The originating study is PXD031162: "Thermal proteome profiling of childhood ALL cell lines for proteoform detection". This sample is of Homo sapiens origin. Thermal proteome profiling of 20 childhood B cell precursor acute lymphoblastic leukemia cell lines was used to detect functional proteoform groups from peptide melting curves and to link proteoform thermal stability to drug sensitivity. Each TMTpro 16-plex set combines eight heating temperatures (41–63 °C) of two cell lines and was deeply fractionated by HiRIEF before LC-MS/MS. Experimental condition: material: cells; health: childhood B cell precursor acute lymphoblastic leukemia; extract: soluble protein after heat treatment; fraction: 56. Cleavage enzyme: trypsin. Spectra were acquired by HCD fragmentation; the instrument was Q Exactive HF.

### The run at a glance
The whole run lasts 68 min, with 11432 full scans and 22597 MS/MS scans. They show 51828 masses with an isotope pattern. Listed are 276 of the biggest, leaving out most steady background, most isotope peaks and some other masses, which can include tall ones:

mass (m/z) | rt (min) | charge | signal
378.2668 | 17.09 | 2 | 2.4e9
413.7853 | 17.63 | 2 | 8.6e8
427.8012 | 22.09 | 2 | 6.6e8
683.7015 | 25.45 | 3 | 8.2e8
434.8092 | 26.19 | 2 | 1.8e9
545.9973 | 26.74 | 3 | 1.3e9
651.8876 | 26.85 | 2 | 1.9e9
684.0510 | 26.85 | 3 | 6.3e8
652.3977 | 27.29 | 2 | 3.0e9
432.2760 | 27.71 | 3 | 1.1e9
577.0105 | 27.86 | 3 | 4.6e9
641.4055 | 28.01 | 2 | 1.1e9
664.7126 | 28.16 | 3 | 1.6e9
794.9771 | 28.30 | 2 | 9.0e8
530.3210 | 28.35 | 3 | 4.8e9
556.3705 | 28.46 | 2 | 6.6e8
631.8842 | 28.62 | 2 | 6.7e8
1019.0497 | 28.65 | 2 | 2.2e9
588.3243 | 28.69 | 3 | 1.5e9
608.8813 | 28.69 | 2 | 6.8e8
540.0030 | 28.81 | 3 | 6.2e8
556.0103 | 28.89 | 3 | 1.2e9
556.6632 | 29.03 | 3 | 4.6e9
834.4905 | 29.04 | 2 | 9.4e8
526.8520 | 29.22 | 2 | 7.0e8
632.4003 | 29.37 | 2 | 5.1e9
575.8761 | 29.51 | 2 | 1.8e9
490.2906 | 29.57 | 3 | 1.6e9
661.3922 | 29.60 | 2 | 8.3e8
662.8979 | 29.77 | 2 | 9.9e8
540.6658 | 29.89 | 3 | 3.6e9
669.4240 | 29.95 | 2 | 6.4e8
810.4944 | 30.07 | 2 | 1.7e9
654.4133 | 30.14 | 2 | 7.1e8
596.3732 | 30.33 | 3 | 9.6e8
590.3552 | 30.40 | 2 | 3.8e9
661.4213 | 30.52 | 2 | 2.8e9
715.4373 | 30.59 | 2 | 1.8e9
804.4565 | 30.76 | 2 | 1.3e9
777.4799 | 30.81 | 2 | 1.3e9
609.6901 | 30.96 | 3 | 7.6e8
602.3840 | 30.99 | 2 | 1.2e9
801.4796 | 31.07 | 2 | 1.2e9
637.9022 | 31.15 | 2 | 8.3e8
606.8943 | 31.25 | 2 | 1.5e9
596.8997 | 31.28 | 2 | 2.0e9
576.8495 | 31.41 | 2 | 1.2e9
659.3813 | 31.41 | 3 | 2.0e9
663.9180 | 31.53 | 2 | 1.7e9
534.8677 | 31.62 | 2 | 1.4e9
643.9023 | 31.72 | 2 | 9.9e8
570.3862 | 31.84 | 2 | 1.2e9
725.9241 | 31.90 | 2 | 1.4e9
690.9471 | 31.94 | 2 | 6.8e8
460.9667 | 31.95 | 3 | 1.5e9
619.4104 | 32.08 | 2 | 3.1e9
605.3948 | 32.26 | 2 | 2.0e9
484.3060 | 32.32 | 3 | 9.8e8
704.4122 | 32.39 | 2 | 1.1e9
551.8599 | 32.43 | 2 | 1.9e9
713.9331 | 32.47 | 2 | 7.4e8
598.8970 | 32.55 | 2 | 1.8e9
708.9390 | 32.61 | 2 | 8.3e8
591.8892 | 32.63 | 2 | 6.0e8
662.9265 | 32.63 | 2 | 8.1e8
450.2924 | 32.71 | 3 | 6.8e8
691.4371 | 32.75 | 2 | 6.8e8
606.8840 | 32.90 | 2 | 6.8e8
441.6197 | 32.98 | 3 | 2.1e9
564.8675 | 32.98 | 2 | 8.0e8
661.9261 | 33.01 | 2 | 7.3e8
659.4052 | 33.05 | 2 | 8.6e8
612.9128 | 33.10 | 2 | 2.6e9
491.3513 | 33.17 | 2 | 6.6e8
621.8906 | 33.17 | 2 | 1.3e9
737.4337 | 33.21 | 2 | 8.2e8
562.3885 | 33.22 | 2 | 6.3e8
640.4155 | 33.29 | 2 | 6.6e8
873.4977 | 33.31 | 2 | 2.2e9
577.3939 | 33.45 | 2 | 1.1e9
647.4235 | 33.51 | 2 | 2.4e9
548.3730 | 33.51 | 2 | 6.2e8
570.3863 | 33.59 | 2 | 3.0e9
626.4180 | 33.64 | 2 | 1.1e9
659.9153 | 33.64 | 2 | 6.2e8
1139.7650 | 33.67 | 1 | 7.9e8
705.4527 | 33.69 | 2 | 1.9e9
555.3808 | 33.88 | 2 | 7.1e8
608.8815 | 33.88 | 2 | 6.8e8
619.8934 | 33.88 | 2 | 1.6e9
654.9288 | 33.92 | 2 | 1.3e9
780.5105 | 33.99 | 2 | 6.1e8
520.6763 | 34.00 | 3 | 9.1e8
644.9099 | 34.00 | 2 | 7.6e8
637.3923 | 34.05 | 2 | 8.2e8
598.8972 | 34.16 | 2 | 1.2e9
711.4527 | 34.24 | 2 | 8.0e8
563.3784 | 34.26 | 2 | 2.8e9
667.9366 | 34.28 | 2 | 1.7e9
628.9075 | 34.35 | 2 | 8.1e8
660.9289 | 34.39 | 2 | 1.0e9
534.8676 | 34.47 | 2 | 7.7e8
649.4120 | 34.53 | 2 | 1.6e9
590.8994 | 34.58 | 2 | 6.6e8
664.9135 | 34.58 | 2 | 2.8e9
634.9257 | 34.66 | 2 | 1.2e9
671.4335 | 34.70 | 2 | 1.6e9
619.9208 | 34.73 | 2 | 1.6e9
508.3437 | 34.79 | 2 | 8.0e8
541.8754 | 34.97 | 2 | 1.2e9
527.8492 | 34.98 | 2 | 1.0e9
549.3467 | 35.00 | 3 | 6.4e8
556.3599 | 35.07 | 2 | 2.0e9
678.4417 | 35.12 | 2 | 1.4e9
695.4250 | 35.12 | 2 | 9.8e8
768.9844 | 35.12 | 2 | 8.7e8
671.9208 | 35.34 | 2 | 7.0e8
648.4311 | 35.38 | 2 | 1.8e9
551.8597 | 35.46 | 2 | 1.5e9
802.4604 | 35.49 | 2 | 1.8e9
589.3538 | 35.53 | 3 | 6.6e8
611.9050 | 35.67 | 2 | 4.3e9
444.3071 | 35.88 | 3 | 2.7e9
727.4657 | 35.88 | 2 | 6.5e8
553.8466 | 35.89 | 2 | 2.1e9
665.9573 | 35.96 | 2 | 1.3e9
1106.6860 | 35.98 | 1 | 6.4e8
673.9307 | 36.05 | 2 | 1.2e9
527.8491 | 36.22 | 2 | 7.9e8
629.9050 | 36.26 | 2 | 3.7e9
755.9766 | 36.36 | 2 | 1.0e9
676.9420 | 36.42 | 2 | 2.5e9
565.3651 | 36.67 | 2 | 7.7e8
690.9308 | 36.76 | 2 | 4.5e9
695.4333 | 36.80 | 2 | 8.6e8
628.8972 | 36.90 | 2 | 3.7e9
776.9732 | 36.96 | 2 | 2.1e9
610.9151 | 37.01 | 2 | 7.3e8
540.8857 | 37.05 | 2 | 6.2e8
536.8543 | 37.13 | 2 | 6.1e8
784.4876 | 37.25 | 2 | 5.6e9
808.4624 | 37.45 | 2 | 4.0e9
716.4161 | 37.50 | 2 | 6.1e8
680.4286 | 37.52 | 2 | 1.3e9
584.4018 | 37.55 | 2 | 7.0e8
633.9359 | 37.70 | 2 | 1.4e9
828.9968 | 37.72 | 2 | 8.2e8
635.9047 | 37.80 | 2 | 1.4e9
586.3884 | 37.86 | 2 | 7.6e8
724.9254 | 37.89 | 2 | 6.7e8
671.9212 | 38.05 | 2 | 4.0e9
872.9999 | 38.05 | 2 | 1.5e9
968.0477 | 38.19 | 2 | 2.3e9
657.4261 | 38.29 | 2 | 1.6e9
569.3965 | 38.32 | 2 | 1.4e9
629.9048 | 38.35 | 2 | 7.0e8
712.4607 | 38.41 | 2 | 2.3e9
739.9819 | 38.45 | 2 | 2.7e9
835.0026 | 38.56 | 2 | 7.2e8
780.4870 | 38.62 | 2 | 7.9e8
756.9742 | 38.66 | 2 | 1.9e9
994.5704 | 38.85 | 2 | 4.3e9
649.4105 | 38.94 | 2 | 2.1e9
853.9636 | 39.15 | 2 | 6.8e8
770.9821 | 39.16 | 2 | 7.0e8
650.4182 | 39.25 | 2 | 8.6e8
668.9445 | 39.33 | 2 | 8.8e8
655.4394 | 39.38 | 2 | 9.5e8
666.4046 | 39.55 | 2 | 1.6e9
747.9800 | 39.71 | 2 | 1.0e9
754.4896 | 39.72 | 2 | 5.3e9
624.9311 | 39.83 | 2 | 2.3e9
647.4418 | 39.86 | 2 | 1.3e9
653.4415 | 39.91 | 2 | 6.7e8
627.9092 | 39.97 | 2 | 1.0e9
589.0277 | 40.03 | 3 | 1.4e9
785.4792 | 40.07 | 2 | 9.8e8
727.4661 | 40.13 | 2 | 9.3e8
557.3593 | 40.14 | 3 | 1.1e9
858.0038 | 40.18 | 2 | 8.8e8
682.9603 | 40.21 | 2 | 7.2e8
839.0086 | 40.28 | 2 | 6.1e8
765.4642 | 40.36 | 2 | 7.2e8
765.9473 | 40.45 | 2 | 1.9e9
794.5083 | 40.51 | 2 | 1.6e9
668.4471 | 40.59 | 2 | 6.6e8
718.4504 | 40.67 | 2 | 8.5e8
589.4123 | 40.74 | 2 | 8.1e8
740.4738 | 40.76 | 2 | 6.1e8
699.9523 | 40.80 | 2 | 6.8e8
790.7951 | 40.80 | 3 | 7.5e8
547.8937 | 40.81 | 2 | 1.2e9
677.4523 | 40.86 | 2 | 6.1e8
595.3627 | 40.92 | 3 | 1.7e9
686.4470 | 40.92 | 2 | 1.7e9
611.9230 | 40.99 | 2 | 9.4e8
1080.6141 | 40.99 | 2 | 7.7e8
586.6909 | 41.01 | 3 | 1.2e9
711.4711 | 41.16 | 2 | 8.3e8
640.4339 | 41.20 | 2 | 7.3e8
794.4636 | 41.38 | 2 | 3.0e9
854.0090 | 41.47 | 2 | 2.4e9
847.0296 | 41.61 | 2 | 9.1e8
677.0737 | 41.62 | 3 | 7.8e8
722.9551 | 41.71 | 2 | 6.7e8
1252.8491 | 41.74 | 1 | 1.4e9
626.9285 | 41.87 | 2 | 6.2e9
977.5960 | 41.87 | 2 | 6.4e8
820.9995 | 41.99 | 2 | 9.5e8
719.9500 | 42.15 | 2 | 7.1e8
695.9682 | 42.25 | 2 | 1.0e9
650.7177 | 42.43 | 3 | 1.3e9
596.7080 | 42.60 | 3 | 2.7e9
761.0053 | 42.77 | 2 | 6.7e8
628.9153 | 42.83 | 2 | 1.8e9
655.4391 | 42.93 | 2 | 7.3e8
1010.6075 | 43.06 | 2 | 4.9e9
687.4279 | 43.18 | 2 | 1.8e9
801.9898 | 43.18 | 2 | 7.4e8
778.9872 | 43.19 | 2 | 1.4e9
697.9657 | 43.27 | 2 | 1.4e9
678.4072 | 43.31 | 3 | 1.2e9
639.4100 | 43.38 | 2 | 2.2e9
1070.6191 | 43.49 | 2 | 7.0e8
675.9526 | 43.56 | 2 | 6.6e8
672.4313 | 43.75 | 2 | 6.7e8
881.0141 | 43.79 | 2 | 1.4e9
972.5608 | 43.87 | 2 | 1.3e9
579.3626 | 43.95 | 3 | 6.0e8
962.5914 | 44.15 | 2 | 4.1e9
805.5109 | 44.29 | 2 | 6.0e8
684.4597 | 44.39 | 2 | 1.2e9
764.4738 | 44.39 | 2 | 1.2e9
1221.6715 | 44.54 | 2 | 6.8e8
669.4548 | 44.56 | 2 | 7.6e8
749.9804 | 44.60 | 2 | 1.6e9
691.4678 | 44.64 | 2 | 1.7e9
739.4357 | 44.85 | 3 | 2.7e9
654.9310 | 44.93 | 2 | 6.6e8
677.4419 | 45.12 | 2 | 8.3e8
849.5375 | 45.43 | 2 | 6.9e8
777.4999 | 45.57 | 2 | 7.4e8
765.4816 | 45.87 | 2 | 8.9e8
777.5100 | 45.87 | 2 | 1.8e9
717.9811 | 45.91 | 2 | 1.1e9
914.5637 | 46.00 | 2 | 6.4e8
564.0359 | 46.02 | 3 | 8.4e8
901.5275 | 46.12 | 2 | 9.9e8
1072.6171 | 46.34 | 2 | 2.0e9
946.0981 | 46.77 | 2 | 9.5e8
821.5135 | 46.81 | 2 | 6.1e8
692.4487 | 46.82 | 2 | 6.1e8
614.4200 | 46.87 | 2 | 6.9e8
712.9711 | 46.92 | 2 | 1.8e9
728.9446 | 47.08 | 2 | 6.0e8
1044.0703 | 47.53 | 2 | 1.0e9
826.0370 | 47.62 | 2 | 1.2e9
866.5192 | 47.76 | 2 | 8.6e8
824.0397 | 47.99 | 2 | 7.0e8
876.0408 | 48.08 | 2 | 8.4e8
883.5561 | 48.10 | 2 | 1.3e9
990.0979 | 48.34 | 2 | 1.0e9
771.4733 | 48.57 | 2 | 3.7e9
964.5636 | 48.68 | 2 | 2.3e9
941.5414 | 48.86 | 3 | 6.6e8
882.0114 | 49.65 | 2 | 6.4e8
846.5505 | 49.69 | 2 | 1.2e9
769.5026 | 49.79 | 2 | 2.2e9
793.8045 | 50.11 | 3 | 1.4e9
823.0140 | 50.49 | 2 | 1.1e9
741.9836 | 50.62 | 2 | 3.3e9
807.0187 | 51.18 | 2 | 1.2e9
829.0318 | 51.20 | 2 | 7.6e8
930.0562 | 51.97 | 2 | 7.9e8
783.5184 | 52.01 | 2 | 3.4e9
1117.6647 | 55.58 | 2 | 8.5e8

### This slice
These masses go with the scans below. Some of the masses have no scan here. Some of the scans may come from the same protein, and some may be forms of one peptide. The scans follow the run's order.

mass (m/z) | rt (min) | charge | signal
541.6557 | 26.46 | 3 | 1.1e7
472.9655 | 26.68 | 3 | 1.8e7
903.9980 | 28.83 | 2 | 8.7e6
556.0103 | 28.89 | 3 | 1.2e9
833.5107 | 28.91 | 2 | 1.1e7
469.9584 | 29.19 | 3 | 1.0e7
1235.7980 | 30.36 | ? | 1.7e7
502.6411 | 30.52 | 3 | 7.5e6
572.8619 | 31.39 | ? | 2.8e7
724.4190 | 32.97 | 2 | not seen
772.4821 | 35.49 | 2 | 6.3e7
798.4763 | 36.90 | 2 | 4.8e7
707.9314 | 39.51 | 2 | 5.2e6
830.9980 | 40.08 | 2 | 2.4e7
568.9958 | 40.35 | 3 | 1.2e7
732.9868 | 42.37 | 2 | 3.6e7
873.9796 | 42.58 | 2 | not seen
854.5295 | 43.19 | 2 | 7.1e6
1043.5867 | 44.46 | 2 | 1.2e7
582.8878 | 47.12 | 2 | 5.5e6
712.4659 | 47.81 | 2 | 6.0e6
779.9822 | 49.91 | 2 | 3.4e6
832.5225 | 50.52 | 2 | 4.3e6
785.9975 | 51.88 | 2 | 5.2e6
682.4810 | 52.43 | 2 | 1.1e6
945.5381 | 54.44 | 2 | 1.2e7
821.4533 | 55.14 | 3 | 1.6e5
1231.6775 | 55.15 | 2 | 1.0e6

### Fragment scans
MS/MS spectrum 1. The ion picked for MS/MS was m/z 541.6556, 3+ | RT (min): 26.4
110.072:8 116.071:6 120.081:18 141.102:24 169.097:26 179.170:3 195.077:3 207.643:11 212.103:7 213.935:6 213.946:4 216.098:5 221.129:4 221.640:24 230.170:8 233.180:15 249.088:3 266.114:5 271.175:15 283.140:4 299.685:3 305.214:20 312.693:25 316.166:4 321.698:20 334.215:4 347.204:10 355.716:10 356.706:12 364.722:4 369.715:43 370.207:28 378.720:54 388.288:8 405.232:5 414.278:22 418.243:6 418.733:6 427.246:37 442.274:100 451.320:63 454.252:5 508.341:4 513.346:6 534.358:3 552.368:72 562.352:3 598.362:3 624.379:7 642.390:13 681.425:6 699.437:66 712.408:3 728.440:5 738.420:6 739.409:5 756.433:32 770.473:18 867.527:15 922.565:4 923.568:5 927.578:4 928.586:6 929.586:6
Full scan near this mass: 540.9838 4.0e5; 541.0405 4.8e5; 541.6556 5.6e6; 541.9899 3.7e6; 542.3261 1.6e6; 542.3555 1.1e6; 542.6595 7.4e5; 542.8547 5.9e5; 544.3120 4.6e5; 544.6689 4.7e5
Peak annotations:
  442.274 b1+
  552.368 y2+
  699.437 y3+
  451.320 y1+
  378.720 b4++
  369.715 b4-H2O++
  427.246 b5++
  756.433 b4+
  370.207 b4-NH3++
  169.097 internal-PA
  312.693 b3-H2O++
  221.640 b1++
  141.102 internal-PA-CO
  414.278 a1+
  305.214 intact tag
  321.698 b3++
  770.473 y4+
  120.081 immonium F
  867.527 y5+
  271.175 b2++
  642.390 b3+
  110.072 immonium H
  212.103 internal-NP
  624.379 b3-H2O+
  418.733 b5-NH3++
  738.420 b4-H2O+
  681.425 y3-H2O+
  513.346 a2+
  418.243 b5-H2O++
  739.409 b4-NH3+
  454.252 b6-NH3++
  728.440 a4+
  216.098 internal-TN
  316.166 internal-PAF
  283.140 internal-NPA
  534.358 y2-H2O+
Assignment: (+304.21)-HVTNPAFTK(+304.21)
Confidence: 0.99
Protein: SWI/SNF complex subunit SMARCC1 (SMARCC1, Q92922)

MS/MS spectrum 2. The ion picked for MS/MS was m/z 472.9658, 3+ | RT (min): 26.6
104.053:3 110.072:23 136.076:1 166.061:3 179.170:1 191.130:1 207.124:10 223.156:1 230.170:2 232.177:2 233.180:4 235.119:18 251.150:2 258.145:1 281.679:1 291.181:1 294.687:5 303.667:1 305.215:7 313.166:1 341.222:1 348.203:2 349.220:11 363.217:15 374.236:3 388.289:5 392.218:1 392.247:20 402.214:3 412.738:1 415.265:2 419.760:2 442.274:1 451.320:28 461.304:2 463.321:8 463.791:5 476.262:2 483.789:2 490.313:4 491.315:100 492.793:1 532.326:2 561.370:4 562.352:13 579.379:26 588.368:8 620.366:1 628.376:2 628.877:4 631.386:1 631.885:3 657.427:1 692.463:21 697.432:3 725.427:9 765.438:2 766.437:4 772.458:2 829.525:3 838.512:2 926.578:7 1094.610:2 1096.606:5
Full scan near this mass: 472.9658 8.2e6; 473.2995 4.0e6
Peak annotations:
  491.315 b2+
  451.320 y1+
  579.379 y2+
  110.072 immonium H
  692.463 y3+
  392.247 b1+
  235.119 internal-PH
  363.217 b4++
  562.352 y2-NH3+
  207.124 internal-PH-CO
  725.427 b4+
  463.321 a2+
  588.368 b3+
  305.215 intact tag
  926.578 y5+
  463.791 y5++
  561.370 y2-H2O+
  829.525 y4+
  697.432 a4+
  476.262 internal-PHLQ
  348.203 internal-PHL
  415.265 y4++
  251.150 internal-HL
  483.789 b6++
  419.760 b5++
  838.512 b5+
  281.679 y2-NH3++
  223.156 internal-HL-CO
Assignment: (+304.21)-SVPHLQK(+304.21)
Confidence: 0.99
Protein: Annexin A2 (ANXA2, P07355) (or a close relative)

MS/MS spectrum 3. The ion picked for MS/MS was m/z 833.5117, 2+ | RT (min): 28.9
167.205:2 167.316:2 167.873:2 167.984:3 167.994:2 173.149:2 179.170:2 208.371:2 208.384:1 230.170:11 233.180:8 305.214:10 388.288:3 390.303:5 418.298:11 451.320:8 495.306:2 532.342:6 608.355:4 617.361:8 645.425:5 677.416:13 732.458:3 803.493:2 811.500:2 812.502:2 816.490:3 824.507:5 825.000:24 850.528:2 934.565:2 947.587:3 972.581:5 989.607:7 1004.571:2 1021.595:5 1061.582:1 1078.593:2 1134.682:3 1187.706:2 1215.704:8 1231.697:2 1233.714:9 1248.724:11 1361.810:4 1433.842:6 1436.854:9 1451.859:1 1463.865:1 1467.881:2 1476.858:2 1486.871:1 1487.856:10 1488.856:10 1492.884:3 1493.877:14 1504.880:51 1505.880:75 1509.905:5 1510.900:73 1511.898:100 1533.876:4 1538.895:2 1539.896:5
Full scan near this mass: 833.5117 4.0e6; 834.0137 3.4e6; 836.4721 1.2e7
Peak annotations:
  825.000 prec-NH3++
  677.416 y3+
  418.298 b1+
  1248.724 y8+
  305.214 intact tag
  451.320 y1+
  1215.704 b8+
  989.607 b6+
  532.342 b2+
  390.303 a1+
  972.581 b6-NH3+
  645.425 b3+
  824.507 prec-H2O++
  1021.595 y6+
  608.355 b8++
  732.458 b4+
  1134.682 y7+
  1231.697 y8-NH3+
  1187.706 a8+
  934.565 y5+
  1004.571 y6-NH3+
  495.306 b6++
Assignment: (+304.21)-LNLSTRPEK(+304.21)
Confidence: 0.98
Protein: Threonine--tRNA ligase 1, cytoplasmic (TARS1, P26639)

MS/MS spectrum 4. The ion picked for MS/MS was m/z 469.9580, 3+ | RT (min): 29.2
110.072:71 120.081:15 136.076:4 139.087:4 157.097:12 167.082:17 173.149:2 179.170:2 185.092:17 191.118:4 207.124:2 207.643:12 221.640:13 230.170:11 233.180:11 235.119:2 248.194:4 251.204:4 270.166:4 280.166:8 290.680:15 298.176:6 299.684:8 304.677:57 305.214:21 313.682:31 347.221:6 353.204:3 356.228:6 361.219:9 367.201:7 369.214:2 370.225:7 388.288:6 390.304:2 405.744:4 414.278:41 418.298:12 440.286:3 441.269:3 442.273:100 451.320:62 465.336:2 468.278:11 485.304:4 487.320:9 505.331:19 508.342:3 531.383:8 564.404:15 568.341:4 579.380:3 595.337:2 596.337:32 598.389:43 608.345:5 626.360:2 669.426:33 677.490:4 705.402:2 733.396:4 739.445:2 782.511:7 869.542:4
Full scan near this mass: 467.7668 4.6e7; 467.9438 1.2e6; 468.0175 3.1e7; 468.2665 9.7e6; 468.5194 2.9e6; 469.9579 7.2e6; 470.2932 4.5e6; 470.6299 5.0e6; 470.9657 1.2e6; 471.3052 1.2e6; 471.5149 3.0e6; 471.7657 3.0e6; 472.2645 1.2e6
Peak annotations:
  442.273 b1+
  110.072 immonium H
  451.320 y1+
  304.677 b3-H2O++
  598.389 y2+
  414.278 a1+
  669.426 y3+
  313.682 b3++
  305.214 intact tag
  185.092 internal-PS
  167.082 internal-PS-H2O
  120.081 immonium F
  221.640 b1++
  157.097 internal-PS-CO
  361.219 b4-H2O++
  280.166 internal-PSL-H2O
  370.225 b4++
  782.511 y4+
  298.176 internal-PSL
  608.345 b3-H2O+
  869.542 y5+
  405.744 b5++
  270.166 b2++
  739.445 b4+
  369.214 internal-PSLA
  626.360 b3+
Assignment: (+304.21)-HPSLAFK(+304.21)
Confidence: 0.99
Protein: F-box only protein 21 (FBXO21, O94952)

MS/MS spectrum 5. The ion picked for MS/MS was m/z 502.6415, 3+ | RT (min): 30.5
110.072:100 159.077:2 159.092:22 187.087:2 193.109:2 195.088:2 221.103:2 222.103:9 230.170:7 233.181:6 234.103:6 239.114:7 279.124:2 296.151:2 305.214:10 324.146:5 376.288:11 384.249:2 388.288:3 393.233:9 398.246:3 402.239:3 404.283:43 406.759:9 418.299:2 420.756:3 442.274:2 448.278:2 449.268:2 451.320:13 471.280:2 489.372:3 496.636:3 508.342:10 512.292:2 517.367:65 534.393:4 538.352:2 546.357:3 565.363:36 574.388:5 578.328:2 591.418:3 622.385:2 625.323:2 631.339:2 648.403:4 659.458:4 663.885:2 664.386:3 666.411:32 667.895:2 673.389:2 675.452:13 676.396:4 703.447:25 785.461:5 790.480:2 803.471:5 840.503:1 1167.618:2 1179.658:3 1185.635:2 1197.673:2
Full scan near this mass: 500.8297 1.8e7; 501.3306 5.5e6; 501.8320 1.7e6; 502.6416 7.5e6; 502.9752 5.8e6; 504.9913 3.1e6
Peak annotations:
  110.072 immonium H
  517.367 b2+
  404.283 b1+
  565.363 y3+
  666.411 y4+
  703.447 b3+
  159.092 immonium W
  675.452 a3+
  451.320 y1+
  376.288 a1+
  508.342 y2+
  305.214 intact tag
  393.233 y5-H2O++
  239.114 internal-HT
  803.471 y5+
  785.461 y5-H2O+
  324.146 internal-WH
  648.403 y4-H2O+
  489.372 a2+
  496.636 prec-H2O+++
  420.756 b4++
  402.239 y5++
  471.280 b5++
  296.151 internal-WH-CO
  159.077 internal-TG
  221.103 internal-HT-H2O
  840.503 b4+
Assignment: (+304.21)-VLWHTGGK(+304.21)
Confidence: 0.99
Protein: Fatty acid synthase (FASN, P49327)

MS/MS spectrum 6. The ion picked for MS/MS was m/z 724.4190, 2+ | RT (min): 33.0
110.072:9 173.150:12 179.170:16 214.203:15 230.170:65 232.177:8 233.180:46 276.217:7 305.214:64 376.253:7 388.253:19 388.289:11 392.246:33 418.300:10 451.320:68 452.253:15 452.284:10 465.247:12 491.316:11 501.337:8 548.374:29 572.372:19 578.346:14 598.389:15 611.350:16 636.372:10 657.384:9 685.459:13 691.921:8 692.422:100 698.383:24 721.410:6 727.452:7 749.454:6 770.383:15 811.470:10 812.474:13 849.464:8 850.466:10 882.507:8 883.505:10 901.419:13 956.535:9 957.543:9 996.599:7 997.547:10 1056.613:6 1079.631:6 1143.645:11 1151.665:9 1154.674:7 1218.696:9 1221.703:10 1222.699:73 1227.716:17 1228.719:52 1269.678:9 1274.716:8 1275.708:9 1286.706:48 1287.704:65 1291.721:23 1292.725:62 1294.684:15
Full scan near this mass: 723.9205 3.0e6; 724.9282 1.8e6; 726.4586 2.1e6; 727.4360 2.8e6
Peak annotations:
  692.422 prec-CH4SO++ isotope
  451.320 y1+
  305.214 intact tag
  698.383 y3+
  572.372 b3-CH4SO+
  611.350 y2+
  452.253 b1+
  812.474 y4+ isotope
  685.459 b4-CH4SO+
  883.505 y5+ isotope
  636.372 b3+
  811.470 y4+
  882.507 y5+
  501.337 b2-CH4SO+
  691.921 prec-CH4SO++
  749.454 b4+
Assignment: (+304.21)-M(+15.99)LALSC(+57.02)K(+304.21) picked at isotope +1
Confidence: 0.90
Protein: WD repeat and HMG-box DNA-binding protein 1 (WDHD1, O75717)

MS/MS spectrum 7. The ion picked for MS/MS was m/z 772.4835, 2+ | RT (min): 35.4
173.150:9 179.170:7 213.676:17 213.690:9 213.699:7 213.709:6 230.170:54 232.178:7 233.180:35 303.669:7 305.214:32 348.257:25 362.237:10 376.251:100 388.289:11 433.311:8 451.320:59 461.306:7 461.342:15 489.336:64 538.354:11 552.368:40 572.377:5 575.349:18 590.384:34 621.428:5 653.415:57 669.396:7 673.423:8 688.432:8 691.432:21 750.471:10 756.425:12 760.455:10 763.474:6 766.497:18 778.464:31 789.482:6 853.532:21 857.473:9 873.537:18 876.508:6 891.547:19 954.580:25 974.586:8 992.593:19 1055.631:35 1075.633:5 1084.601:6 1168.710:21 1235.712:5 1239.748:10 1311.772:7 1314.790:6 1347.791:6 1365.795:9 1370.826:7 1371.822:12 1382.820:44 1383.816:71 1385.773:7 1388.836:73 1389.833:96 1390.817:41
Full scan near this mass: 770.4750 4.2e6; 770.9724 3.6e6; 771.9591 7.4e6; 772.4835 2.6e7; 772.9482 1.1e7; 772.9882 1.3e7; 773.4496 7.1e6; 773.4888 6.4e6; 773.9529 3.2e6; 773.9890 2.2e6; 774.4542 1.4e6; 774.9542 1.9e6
Peak annotations:
  376.251 b1+
  489.336 b2+
  451.320 y1+
  653.415 y3+
  552.368 y2+
  1055.631 y7+
  590.384 b3+
  305.214 intact tag
  778.464 b5+
  348.257 a1+
  954.580 y6+
  853.532 y5+
  691.432 b4+
  1168.710 y8+
  992.593 b7+
  891.547 b6+
  873.537 b6-H2O+
  766.497 y4+
  461.342 a2+
  760.455 b5-H2O+
  750.471 a5+
  433.311 y1-H2O+
  673.423 b4-H2O+
  974.586 b7-H2O+
  763.474 prec-H2O++
  572.377 b3-H2O+
  1075.633 b8-H2O+
Assignment: (+304.21)-AITTSLTTK(+304.21)
Confidence: 0.99
Protein: UDP-glucose:glycoprotein glucosyltransferase 1 (UGGT1, Q9NYU2)

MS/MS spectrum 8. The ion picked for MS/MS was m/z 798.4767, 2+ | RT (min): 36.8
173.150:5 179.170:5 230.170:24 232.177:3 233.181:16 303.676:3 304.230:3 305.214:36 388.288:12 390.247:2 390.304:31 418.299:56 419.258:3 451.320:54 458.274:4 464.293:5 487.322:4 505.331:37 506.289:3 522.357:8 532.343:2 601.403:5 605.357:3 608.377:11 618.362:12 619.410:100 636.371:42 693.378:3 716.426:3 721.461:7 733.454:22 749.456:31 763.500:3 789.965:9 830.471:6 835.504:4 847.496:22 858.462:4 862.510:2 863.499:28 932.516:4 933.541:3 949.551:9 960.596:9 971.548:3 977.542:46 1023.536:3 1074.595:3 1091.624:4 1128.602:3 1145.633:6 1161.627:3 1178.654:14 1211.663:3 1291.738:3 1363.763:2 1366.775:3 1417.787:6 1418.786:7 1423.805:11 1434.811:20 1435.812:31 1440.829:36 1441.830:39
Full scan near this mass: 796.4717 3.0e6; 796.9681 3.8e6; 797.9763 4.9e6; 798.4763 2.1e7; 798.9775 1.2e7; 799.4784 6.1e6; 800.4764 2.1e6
Peak annotations:
  619.410 y3+
  418.299 b1+
  451.320 y1+
  977.542 b6+
  636.371 b3+
  505.331 b2+
  305.214 intact tag
  390.304 a1+
  749.456 b4+
  863.499 b5+
  847.496 y5+
  733.454 y4+
  1178.654 y8+
  618.362 b3-H2O+
  608.377 a3+
  789.965 prec-NH3++
  949.551 a6+
  522.357 y2+
  721.461 a4+
  1145.633 b8+
  830.471 y5-NH3+
  601.403 y3-H2O+
  1091.624 y7+
  487.322 b2-H2O+
  835.504 a5+
  716.426 y4-NH3+
  1161.627 y8-NH3+
  1074.595 b7+
  1128.602 b8-NH3+
Assignment: (+304.21)-ISMINNPAK(+304.21)
Confidence: 0.99
Protein: UDP-glucose:glycoprotein glucosyltransferase 1 (UGGT1, Q9NYU2)

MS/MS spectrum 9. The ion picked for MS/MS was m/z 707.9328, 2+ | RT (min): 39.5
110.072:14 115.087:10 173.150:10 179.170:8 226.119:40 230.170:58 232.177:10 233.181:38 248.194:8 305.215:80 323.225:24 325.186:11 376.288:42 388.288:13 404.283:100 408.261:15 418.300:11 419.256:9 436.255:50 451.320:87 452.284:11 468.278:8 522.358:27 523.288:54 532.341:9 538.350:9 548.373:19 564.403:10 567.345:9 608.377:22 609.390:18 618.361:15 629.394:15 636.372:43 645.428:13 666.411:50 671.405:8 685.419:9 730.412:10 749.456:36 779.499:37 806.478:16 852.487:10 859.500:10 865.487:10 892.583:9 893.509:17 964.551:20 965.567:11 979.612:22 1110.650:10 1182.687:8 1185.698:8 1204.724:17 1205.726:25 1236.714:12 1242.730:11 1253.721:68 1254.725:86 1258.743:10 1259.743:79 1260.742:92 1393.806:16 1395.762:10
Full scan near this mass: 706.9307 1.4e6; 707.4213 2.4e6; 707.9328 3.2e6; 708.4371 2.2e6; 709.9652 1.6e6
Peak annotations:
  451.320 y1+
  305.215 intact tag
  523.288 b2+
  666.411 y4+
  436.255 b1+
  636.372 b3+
  779.499 y5+
  749.456 b4+
  522.358 y2+
  608.377 a3+
  979.612 y7+
  964.551 b7+
  609.390 y3+
  893.509 b6+
  806.478 b5+
  408.261 a1+
  618.361 b3-H2O+
  892.583 y6+
Assignment: (+304.21)-MSILGSAK(+304.21)
Confidence: 0.99
Protein: Fatty acid synthase (FASN, P49327)

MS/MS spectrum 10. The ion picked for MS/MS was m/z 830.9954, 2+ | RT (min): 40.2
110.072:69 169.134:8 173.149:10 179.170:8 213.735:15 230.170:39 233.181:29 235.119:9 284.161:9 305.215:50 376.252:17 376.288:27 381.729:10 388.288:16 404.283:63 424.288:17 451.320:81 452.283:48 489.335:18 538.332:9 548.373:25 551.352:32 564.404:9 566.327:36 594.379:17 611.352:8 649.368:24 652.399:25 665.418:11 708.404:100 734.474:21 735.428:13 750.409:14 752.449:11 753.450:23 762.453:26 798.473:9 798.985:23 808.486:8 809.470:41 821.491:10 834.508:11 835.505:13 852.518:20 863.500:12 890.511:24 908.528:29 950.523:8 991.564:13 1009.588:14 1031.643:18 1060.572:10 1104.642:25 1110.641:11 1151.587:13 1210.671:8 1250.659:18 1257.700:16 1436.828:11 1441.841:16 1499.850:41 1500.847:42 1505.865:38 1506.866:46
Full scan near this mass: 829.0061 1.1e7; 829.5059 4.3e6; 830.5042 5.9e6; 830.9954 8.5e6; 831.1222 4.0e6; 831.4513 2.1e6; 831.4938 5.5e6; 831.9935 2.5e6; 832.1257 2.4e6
Peak annotations:
  451.320 y1+
  404.283 b1+
  305.215 intact tag
  809.470 y5+
  551.352 b2+
  376.288 a1+
  652.399 b3+
  753.450 b4+
  852.518 b5+
  594.379 y2+
  1257.700 y9+
  1009.588 y7+
  665.418 y3+
  834.508 b5-H2O+
  752.449 y4+
  1110.641 y8+
  1210.671 b9+
Assignment: (+304.21)-VFTTVGSAE(+14.02)K(+304.21)
Confidence: 0.90
Protein: Fatty acid synthase (FASN, P49327)

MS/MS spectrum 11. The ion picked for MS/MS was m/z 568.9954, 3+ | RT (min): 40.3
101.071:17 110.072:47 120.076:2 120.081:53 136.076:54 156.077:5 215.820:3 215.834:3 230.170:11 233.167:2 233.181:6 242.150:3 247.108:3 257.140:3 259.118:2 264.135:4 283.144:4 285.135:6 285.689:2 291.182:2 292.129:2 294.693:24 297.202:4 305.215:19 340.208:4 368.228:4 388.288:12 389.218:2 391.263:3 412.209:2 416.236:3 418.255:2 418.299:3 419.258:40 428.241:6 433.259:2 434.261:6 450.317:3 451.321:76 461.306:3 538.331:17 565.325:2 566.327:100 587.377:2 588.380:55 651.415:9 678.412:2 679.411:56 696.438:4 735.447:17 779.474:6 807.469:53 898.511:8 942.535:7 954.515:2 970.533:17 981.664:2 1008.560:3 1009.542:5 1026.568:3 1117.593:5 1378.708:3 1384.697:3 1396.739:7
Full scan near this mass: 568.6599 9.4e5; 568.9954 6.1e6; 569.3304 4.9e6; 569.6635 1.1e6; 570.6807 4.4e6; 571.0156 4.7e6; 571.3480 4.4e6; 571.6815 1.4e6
Peak annotations:
  566.327 b2+
  451.321 y1+
  679.411 b3+
  588.380 y2+
  136.076 immonium Y
  120.081 immonium F
  807.469 b4+
  110.072 immonium H
  419.258 b1+
  294.693 y2++
  305.215 intact tag
  970.533 b5+
  538.331 a2+
  101.071 immonium Q
  735.447 y3+
  651.415 a3+
  898.511 y4+
  942.535 a5+
  285.135 internal-FH
  779.474 a4+
  1117.593 b6+
  1009.542 y5-NH3+
  368.228 y3++
  264.135 internal-QY-CO
  1026.568 y5+
  242.150 internal-IQ
  257.140 internal-FH-CO
  391.263 a1+
  292.129 internal-QY
  389.218 internal-FIQ
Assignment: (+304.21)-NFIQYFHK(+304.21)
Confidence: 0.99
Protein: Eukaryotic translation initiation factor 3 subunit L (EIF3L, Q9Y262)

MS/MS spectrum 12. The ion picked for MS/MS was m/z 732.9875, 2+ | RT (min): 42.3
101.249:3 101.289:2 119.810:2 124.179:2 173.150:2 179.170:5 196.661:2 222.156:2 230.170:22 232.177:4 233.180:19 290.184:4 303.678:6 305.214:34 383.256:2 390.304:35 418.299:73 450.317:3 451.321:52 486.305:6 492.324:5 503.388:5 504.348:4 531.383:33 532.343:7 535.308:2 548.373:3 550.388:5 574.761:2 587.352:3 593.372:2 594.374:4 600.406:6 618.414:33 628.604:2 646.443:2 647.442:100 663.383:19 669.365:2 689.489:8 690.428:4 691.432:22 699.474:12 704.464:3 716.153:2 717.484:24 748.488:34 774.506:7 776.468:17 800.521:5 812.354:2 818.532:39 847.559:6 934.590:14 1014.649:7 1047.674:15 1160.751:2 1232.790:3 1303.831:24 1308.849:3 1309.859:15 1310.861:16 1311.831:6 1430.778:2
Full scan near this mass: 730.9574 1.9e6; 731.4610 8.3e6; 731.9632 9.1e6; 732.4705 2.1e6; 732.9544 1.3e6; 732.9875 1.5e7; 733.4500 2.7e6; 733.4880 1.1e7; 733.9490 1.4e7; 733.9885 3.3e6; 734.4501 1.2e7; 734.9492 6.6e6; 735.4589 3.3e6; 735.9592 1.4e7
Peak annotations:
  647.442 y3+
  418.299 b1+
  451.321 y1+
  818.532 b5+
  390.304 a1+
  305.214 intact tag
  748.488 y4+
  531.383 b2+
  618.414 b3+
  717.484 b4+
  1047.674 y7+
  934.590 y6+
  699.474 b4-H2O+
  689.489 a4+
  1014.649 b7+
  600.406 b3-H2O+
  847.559 y5+
  800.521 b5-H2O+
  550.388 y2+
  503.388 a2+
Assignment: (+304.21)-IISVTPVK(+304.21)
Confidence: 0.99
Protein: Sister chromatid cohesion protein PDS5 homolog A (PDS5A, Q29RF7)

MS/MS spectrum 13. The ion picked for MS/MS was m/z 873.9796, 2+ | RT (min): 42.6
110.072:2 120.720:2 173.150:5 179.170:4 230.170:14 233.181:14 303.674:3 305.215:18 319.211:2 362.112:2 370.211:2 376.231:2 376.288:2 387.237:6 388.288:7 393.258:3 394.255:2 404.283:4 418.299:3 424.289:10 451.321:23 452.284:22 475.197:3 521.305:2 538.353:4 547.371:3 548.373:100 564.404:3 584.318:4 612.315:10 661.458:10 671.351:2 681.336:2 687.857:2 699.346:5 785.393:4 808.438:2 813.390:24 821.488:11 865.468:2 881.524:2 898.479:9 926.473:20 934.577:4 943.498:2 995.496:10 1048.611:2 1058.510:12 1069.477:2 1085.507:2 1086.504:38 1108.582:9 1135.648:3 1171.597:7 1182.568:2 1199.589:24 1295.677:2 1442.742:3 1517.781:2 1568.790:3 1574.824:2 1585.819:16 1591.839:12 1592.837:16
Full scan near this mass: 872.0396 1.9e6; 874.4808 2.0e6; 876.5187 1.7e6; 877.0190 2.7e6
Peak annotations:
  548.373 y2+
  1086.504 b6+
  1199.589 b7+
  813.390 b4+
  451.321 y1+
  452.284 b1+
  926.473 b5+
  305.215 intact tag
  1058.510 a6+
  821.488 y4+
  661.458 y3+
  612.315 b2+
  424.289 a1+
  898.479 a5+
  1171.597 a7+
  699.346 b3+
  785.393 a4+
  584.318 a2+
  934.577 y5+
  475.197 internal-C(+57.02)SNL
  1135.648 y7+
  1048.611 y6+
  865.468 prec-NH3++
  1295.677 y8+
  362.112 internal-C(+57.02)SN
  671.351 a3+
  1069.477 b6-NH3+
  1182.568 b7-NH3+
  681.336 b3-H2O+
Assignment: (+304.21)-FC(+57.02)SNLC(+57.02)LPK(+304.21)
Confidence: 0.99
Protein: Transcription initiation factor IIB (GTF2B, Q00403)

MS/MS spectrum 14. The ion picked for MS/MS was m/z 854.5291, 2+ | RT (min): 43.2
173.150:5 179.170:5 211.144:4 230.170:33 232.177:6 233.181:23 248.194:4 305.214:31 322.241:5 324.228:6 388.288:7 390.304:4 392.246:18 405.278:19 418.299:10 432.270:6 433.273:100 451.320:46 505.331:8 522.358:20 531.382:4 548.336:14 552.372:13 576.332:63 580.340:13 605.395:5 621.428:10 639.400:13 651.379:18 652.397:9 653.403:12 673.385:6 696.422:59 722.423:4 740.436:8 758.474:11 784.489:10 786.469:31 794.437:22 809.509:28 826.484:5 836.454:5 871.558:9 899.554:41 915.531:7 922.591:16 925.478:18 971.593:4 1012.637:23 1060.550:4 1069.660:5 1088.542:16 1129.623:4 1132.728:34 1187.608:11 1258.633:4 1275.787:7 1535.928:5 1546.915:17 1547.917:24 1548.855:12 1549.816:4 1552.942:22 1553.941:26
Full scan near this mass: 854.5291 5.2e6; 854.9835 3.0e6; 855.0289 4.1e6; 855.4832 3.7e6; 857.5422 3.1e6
Peak annotations:
  433.273 b1+
  576.332 b2+
  696.422 y4+
  451.320 y1+
  899.554 b5+
  1132.728 y8+
  305.214 intact tag
  786.469 b4+
  809.509 y5+
  1012.637 b6+
  405.278 a1+
  922.591 y6+
  548.336 a2+
  639.400 y3+
  552.372 y2+
  758.474 a4+
  871.558 a5+
  1275.787 y9+
  673.385 b3+
  324.228 internal-PLL
  1069.660 b7+
  211.144 internal-PL
Assignment: (+304.21)-QE(+14.02)PLLIGSTK(+304.21)
Confidence: 0.90
Protein: Fatty acid synthase (FASN, P49327)

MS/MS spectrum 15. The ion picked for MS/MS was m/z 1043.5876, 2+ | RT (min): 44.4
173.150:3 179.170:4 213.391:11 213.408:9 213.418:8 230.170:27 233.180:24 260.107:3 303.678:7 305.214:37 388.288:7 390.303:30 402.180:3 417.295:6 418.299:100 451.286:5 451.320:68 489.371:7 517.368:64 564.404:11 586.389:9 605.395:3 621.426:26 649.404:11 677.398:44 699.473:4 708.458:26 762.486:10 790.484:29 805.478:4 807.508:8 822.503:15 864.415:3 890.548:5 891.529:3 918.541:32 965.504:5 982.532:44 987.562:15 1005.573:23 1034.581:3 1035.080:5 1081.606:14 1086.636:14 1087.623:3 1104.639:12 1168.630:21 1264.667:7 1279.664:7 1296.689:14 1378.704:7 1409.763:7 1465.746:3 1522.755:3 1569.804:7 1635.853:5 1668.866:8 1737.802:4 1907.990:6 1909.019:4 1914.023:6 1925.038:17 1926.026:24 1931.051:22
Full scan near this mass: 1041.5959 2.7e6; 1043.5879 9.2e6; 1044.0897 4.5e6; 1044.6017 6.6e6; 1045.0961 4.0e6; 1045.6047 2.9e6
Peak annotations:
  418.299 b1+
  451.320 y1+
  517.368 b2+
  677.398 b3+
  982.532 y6+
  305.214 intact tag
  918.541 b5+
  390.303 a1+
  790.484 b4+
  708.458 y4+
  621.426 y3+
  1005.573 b6+
  1168.630 y8+
  822.503 y5+
  987.562 b6-H2O+
  1296.689 y9+
  1081.606 y7+
  1086.636 b7-H2O+
  1104.639 b7+
  564.404 y2+
  649.404 a3+
  762.486 a4+
  1668.866 y12+
  1569.804 y11+
  1409.763 y10+
  1378.704 b9+
  1279.664 y9-NH3+
  1264.667 b8+
  489.371 a2+
  965.504 y6-NH3+
  890.548 a5+
  1035.080 prec-NH3++
  1635.853 b12+
  805.478 y5-NH3+
  1087.623 b7-NH3+
  402.180 internal-C(+57.02)LQ
  1465.746 b10+
  1034.581 prec-H2O++
  260.107 internal-VC(+57.02)
  1522.755 b11+
Assignment: (+304.21)-LVC(+57.02)LQSVC(+57.02)NSGLK(+304.21)
Confidence: 0.99
Protein: Vacuolar protein sorting-associated protein 33A (VPS33A, Q96AX1)

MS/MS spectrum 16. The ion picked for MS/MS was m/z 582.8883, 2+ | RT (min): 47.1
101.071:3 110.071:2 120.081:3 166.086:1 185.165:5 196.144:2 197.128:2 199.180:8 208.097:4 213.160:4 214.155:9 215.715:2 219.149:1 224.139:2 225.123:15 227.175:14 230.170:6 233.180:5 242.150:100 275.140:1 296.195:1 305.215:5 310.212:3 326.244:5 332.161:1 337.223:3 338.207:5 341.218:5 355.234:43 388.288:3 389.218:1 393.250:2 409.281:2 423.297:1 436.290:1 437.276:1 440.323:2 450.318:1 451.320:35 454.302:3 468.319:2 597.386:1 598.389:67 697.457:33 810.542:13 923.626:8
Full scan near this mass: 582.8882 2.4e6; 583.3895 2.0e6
Peak annotations:
  242.150 b2+
  598.389 y2+
  355.234 b3+
  451.320 y1+
  697.457 y3+
  225.123 b2-NH3+
  227.175 internal-LL
  810.542 y4+
  214.155 a2+
  199.180 internal-LL-CO
  923.626 y5+
  305.215 intact tag
  338.207 b3-NH3+
  326.244 internal-LLV
  185.165 internal-LV-CO
  213.160 internal-LV
  337.223 b3-H2O+
  454.302 internal-QLLV
  120.081 immonium F
  101.071 immonium Q
  468.319 b4+
  224.139 b2-H2O+
  440.323 a4+
Assignment: IQLLVFK(+304.21)
Confidence: 0.98
Protein: Eukaryotic translation initiation factor 3 subunit L (EIF3L, Q9Y262)

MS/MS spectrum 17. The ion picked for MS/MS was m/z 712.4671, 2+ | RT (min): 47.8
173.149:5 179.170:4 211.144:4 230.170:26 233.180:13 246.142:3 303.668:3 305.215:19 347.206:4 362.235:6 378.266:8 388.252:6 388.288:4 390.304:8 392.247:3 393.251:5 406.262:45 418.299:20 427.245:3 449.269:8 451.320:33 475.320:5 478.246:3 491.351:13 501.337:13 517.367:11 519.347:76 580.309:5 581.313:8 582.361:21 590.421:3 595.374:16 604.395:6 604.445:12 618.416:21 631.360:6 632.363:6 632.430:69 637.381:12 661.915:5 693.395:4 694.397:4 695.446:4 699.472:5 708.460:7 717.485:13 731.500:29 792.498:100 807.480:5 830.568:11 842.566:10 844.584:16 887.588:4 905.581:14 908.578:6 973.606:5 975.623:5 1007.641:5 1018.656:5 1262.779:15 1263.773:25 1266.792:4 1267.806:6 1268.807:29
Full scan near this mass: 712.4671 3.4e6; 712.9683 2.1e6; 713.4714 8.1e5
Peak annotations:
  792.498 y4+
  519.347 b2+
  632.430 b3+
  406.262 b1+
  451.320 y1+
  582.361 y2+
  305.215 intact tag
  905.581 y5+
  491.351 a2+
  501.337 b2-H2O+
  842.566 b5+
  378.266 a1+
  973.606 b6+
  1018.656 y6+
  695.446 y3+
  211.144 internal-IP
Assignment: (+304.21)-TIIPLMK(+304.21)
Confidence: 0.99
Protein: Fatty acid synthase (FASN, P49327)

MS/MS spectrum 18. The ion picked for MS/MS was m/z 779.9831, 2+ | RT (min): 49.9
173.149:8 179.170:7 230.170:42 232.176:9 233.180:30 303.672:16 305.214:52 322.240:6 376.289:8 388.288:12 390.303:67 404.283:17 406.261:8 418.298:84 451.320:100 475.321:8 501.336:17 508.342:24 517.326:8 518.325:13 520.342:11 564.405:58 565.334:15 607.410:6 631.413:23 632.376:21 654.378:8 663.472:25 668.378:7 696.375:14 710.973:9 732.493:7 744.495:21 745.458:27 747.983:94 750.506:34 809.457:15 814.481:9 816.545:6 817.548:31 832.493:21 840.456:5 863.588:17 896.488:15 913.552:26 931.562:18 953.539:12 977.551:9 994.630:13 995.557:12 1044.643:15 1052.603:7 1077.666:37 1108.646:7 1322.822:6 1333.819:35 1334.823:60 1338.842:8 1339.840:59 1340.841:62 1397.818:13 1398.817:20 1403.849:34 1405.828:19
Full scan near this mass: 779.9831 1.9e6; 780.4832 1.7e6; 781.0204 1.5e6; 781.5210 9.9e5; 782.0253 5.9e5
Peak annotations:
  451.320 y1+
  747.983 prec-CH4SO++
  418.298 b1+
  390.303 a1+
  564.405 y2+
  305.214 intact tag
  1077.666 y7-CH4SO+
  750.506 y4+
  745.458 b4-CH4SO+
  663.472 y3+
  632.376 b3-CH4SO+
  832.493 b5-CH4SO+
  931.562 b6-CH4SO+
  863.588 y5+
  501.336 b2-CH4SO+
  565.334 b2+
  1044.643 b7-CH4SO+
  896.488 b5+
  809.457 b4+
  696.375 b3+
  994.630 y6+
  995.557 b6+
  977.551 b6-H2O+
  1108.646 b7+
  732.493 y4-H2O+
  668.378 a3+
Assignment: (+304.21)-IM(+15.99)MLSVLK(+304.21)
Confidence: 0.99
Protein: UDP-glucose:glycoprotein glucosyltransferase 1 (UGGT1, Q9NYU2)

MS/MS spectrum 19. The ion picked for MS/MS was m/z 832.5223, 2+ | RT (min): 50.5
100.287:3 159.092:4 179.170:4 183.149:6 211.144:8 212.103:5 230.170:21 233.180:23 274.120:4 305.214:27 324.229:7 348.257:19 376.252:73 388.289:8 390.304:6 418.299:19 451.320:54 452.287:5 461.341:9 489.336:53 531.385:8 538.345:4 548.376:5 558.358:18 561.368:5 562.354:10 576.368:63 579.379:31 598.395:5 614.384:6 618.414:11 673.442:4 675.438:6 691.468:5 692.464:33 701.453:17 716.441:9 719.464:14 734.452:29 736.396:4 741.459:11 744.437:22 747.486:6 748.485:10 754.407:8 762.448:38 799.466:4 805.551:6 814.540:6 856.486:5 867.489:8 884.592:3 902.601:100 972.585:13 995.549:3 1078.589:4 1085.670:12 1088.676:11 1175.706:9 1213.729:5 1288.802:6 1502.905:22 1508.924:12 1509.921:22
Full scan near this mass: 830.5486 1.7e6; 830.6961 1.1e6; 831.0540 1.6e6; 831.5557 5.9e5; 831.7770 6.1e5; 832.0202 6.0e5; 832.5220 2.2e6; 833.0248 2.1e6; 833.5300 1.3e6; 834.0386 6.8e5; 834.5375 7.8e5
Peak annotations:
  902.601 y5+
  376.252 b1+
  576.368 b3+
  451.320 y1+
  489.336 b2+
  762.448 b4+
  692.464 y3+
  579.379 y2+
  734.452 a4+
  305.214 intact tag
  744.437 b4-H2O+
  348.257 a1+
  558.358 b3-H2O+
  972.585 b6+
  1085.670 b7+
  1088.676 y6+
  562.354 y2-NH3+
  461.341 a2+
  1175.706 y7+
  211.144 internal-PL
  324.229 internal-PLL
  805.551 y4+
  675.438 y3-NH3+
  1288.802 y8+
  183.149 internal-PL-CO
  452.287 internal-PLLQ
  561.368 y2-H2O+
  548.376 a3+
  1213.729 b8+
  274.120 internal-SW
  159.092 immonium W
Assignment: (+304.21)-AISWPLLQK(+304.21)
Confidence: 0.99
Protein: WD repeat and HMG-box DNA-binding protein 1 (WDHD1, O75717)

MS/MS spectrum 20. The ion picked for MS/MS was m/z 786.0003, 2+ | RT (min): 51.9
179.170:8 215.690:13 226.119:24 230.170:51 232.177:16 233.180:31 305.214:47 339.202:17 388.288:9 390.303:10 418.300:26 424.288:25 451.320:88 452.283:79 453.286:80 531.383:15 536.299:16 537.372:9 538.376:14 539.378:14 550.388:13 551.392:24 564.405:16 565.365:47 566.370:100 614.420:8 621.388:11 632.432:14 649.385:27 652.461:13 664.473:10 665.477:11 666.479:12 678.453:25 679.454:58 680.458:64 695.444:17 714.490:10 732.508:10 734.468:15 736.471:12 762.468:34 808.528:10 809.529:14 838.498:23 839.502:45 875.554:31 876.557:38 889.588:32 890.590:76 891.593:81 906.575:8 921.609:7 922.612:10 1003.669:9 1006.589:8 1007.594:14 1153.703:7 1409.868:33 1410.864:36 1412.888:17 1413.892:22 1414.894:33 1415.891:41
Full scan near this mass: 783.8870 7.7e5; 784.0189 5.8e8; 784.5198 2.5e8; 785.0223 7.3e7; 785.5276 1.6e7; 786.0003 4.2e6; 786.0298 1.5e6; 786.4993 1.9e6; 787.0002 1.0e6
Peak annotations:
  451.320 y1+
  305.214 intact tag
  876.557 b6+ isotope
  762.468 b5+
  875.554 b6+
  649.385 b4+
  695.444 y3+
  564.405 y2+
  536.299 b3+
  734.468 a5+
  1007.594 b7+ isotope
  809.529 y4+ isotope
  621.388 a4+
  808.528 y4+
  922.612 y5+ isotope
  1006.589 b7+
  921.609 y5+
Assignment: (+304.21)-GSSLLLMLK(+304.21) picked at isotope +1
Confidence: 0.85
Protein: Leucyl-cystinyl aminopeptidase (LNPEP, Q9UIQ6)

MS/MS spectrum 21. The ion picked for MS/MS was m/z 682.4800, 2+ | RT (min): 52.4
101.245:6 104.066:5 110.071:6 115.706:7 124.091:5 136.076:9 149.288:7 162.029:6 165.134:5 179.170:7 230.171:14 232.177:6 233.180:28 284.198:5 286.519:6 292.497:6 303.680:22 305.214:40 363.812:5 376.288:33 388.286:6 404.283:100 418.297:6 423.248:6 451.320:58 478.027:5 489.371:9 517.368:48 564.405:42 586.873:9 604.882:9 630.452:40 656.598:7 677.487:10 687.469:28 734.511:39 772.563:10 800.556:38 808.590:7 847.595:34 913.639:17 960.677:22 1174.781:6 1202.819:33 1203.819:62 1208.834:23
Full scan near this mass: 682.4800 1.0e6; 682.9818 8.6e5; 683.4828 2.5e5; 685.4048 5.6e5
Peak annotations:
  404.283 b1+
  451.320 y1+
  517.368 b2+
  564.405 y2+
  630.452 b3+
  305.214 intact tag
  734.511 y4+
  800.556 b5+
  847.595 y5+
  376.288 a1+
  687.469 b4+
  960.677 y6+
  913.639 b6+
  677.487 y3+
  772.563 a5+
  489.371 a2+
  284.198 internal-ILG
Assignment: (+304.21)-VILGLLK(+304.21)
Confidence: 0.95
Protein: Annexin A2 (ANXA2, P07355) (or a close relative)

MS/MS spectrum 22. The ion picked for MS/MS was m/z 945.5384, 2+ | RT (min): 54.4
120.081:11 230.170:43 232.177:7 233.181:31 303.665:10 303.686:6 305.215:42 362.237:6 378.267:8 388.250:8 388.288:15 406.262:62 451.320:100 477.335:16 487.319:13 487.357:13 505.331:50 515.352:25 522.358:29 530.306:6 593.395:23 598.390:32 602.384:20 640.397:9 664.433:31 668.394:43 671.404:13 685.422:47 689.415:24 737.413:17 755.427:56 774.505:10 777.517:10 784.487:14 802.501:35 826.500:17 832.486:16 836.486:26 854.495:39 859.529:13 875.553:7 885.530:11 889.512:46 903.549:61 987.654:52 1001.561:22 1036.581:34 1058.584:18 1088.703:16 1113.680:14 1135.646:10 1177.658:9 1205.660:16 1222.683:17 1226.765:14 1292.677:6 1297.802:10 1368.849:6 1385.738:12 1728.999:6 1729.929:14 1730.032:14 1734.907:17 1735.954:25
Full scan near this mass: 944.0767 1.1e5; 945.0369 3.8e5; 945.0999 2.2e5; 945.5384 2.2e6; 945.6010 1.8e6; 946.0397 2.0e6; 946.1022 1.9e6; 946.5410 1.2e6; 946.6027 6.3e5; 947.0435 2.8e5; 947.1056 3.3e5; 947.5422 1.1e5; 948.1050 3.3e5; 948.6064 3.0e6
Peak annotations:
  451.320 y1+
  406.262 b1+
  755.427 b4+
  505.331 b2+
  685.422 y3+
  889.512 y5+
  668.394 b3+
  305.215 intact tag
  854.495 b5+
  1036.581 y6+
  598.390 y2+
  836.486 b5-H2O+
  1001.561 b6+
  1058.584 b7+
  1222.683 y8+
  737.413 b4-H2O+
  826.500 a5+
  832.486 y4+
  1205.660 b8+
  477.335 a2+
  487.319 b2-H2O+
  1385.738 y9+
  120.081 immonium F
  1135.646 y7+
  640.397 a3+
  1177.658 a8+
  378.267 a1+
  1292.677 b9+
Assignment: (+304.21)-TVYSVFGFSFK(+304.21)
Confidence: 0.99
Protein: Threonine--tRNA ligase 1, cytoplasmic (TARS1, P26639)

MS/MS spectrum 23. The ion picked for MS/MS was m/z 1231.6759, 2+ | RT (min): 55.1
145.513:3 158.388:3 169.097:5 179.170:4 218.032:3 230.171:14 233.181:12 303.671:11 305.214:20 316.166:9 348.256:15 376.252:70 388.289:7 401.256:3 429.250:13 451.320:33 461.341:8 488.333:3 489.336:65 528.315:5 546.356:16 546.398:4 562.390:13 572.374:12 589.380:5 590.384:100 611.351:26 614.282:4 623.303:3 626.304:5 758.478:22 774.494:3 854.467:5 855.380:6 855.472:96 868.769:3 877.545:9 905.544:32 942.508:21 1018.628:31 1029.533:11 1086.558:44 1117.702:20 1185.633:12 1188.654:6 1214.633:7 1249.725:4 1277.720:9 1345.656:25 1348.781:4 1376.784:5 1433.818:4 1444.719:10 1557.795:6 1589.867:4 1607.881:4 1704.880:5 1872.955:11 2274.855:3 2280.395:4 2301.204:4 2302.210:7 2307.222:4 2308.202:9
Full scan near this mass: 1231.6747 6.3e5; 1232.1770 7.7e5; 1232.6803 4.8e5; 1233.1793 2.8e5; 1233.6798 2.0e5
Peak annotations:
  590.384 b3+
  855.472 y4+
  376.252 b1+
  489.336 b2+
  1086.558 y7+
  451.320 y1+
  905.544 b6+
  1018.628 b7+
  611.351 y2+
  1345.656 y9+
  758.478 b5+
  942.508 y5+
  305.214 intact tag
  1117.702 b8+
  348.256 a1+
  562.390 a3+
  429.250 internal-PAFL
  1185.633 y8+
  572.374 b3-H2O+
  1872.955 y14+
  1029.533 y6+
  1444.719 y10+
  316.166 internal-PAF
  1277.720 b9+
  877.545 a6+
  461.341 a2+
  1557.795 y11+
  528.315 internal-PAFLV
  169.097 internal-PA
  1376.784 b10+
  1704.880 y12+
  1607.881 b13+
  1433.818 b11+
  1249.725 a9+
  1589.867 b13-H2O+
Assignment: (+304.21)-ALTPAFLVC(+57.02)VGSSPFC(+57.02)K(+304.21)
Confidence: 0.99
Protein: Tetratricopeptide repeat protein 4 (TTC4, O95801)

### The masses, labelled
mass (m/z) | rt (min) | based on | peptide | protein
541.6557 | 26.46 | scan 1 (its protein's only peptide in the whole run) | (+304.21)-HVTNPAFTK(+304.21) | SMARCC1 (rests on one peptide)
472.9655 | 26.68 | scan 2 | (+304.21)-SVPHLQK(+304.21) | ANXA2 (or a close relative)
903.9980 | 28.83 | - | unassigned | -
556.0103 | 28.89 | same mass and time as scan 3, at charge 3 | (+304.21)-LNLSTRPEK(+304.21) | TARS1
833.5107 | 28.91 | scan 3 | (+304.21)-LNLSTRPEK(+304.21) | TARS1
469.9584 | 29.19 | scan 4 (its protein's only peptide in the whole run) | (+304.21)-HPSLAFK(+304.21) | FBXO21 (rests on one peptide)
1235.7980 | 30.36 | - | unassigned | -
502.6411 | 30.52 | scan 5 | (+304.21)-VLWHTGGK(+304.21) | FASN
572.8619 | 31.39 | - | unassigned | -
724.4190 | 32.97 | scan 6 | (+304.21)-M(+15.99)LALSC(+57.02)K(+304.21) picked at isotope +1 | WDHD1
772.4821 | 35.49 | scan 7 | (+304.21)-AITTSLTTK(+304.21) | UGGT1
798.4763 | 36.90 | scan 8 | (+304.21)-ISMINNPAK(+304.21) | UGGT1
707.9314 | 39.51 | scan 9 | (+304.21)-MSILGSAK(+304.21) | FASN
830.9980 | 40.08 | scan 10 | (+304.21)-VFTTVGSAE(+14.02)K(+304.21) | FASN
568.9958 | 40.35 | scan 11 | (+304.21)-NFIQYFHK(+304.21) | EIF3L
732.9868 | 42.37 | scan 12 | (+304.21)-IISVTPVK(+304.21) | PDS5A
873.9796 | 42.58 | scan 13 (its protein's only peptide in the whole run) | (+304.21)-FC(+57.02)SNLC(+57.02)LPK(+304.21) | GTF2B (rests on one peptide)
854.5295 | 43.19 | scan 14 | (+304.21)-QE(+14.02)PLLIGSTK(+304.21) | FASN
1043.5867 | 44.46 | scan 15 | (+304.21)-LVC(+57.02)LQSVC(+57.02)NSGLK(+304.21) | VPS33A
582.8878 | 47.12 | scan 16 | IQLLVFK(+304.21) | EIF3L
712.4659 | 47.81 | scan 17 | (+304.21)-TIIPLMK(+304.21) | FASN
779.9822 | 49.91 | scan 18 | (+304.21)-IM(+15.99)MLSVLK(+304.21) | UGGT1
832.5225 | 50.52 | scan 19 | (+304.21)-AISWPLLQK(+304.21) | WDHD1
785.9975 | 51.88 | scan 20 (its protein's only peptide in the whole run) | (+304.21)-GSSLLLMLK(+304.21) picked at isotope +1 | LNPEP (rests on one peptide)
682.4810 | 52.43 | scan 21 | (+304.21)-VILGLLK(+304.21) | ANXA2 (or a close relative)
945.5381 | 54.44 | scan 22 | (+304.21)-TVYSVFGFSFK(+304.21) | TARS1
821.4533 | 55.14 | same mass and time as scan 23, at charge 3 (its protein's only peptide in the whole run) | (+304.21)-ALTPAFLVC(+57.02)VGSSPFC(+57.02)K(+304.21) | TTC4 (rests on one peptide)
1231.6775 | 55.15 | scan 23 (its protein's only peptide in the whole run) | (+304.21)-ALTPAFLVC(+57.02)VGSSPFC(+57.02)K(+304.21) | TTC4 (rests on one peptide)

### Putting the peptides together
- Scans 2 and 21: 2 peptides of Annexin A2 (ANXA2, P07355). These scans cover residues 98-104 and 221-227 of its 339 residues. Each could also come from a close relative.
- Scans 3 and 22: 2 peptides of Threonine--tRNA ligase 1, cytoplasmic (TARS1, P26639). These scans cover residues 485-504 of its 723 residues.
- Scans 5, 9, 10, 14 and 17: 5 peptides of Fatty acid synthase (FASN, P49327). These scans cover residues 317-326, 780-786, 1036-1043, 1695-1704 and 1732-1739 of its 2511 residues.
- Scans 6 and 19: 2 peptides of WD repeat and HMG-box DNA-binding protein 1 (WDHD1, O75717). These scans cover residues 171-179 and 768-774 of its 1129 residues.
- Scans 7, 8 and 18: 3 peptides of UDP-glucose:glycoprotein glucosyltransferase 1 (UGGT1, Q9NYU2). These scans cover residues 46-54, 793-801 and 1273-1280 of its 1555 residues.
- Scans 11 and 16: 2 peptides of Eukaryotic translation initiation factor 3 subunit L (EIF3L, Q9Y262). These scans cover residues 54-61 and 488-494 of its 564 residues.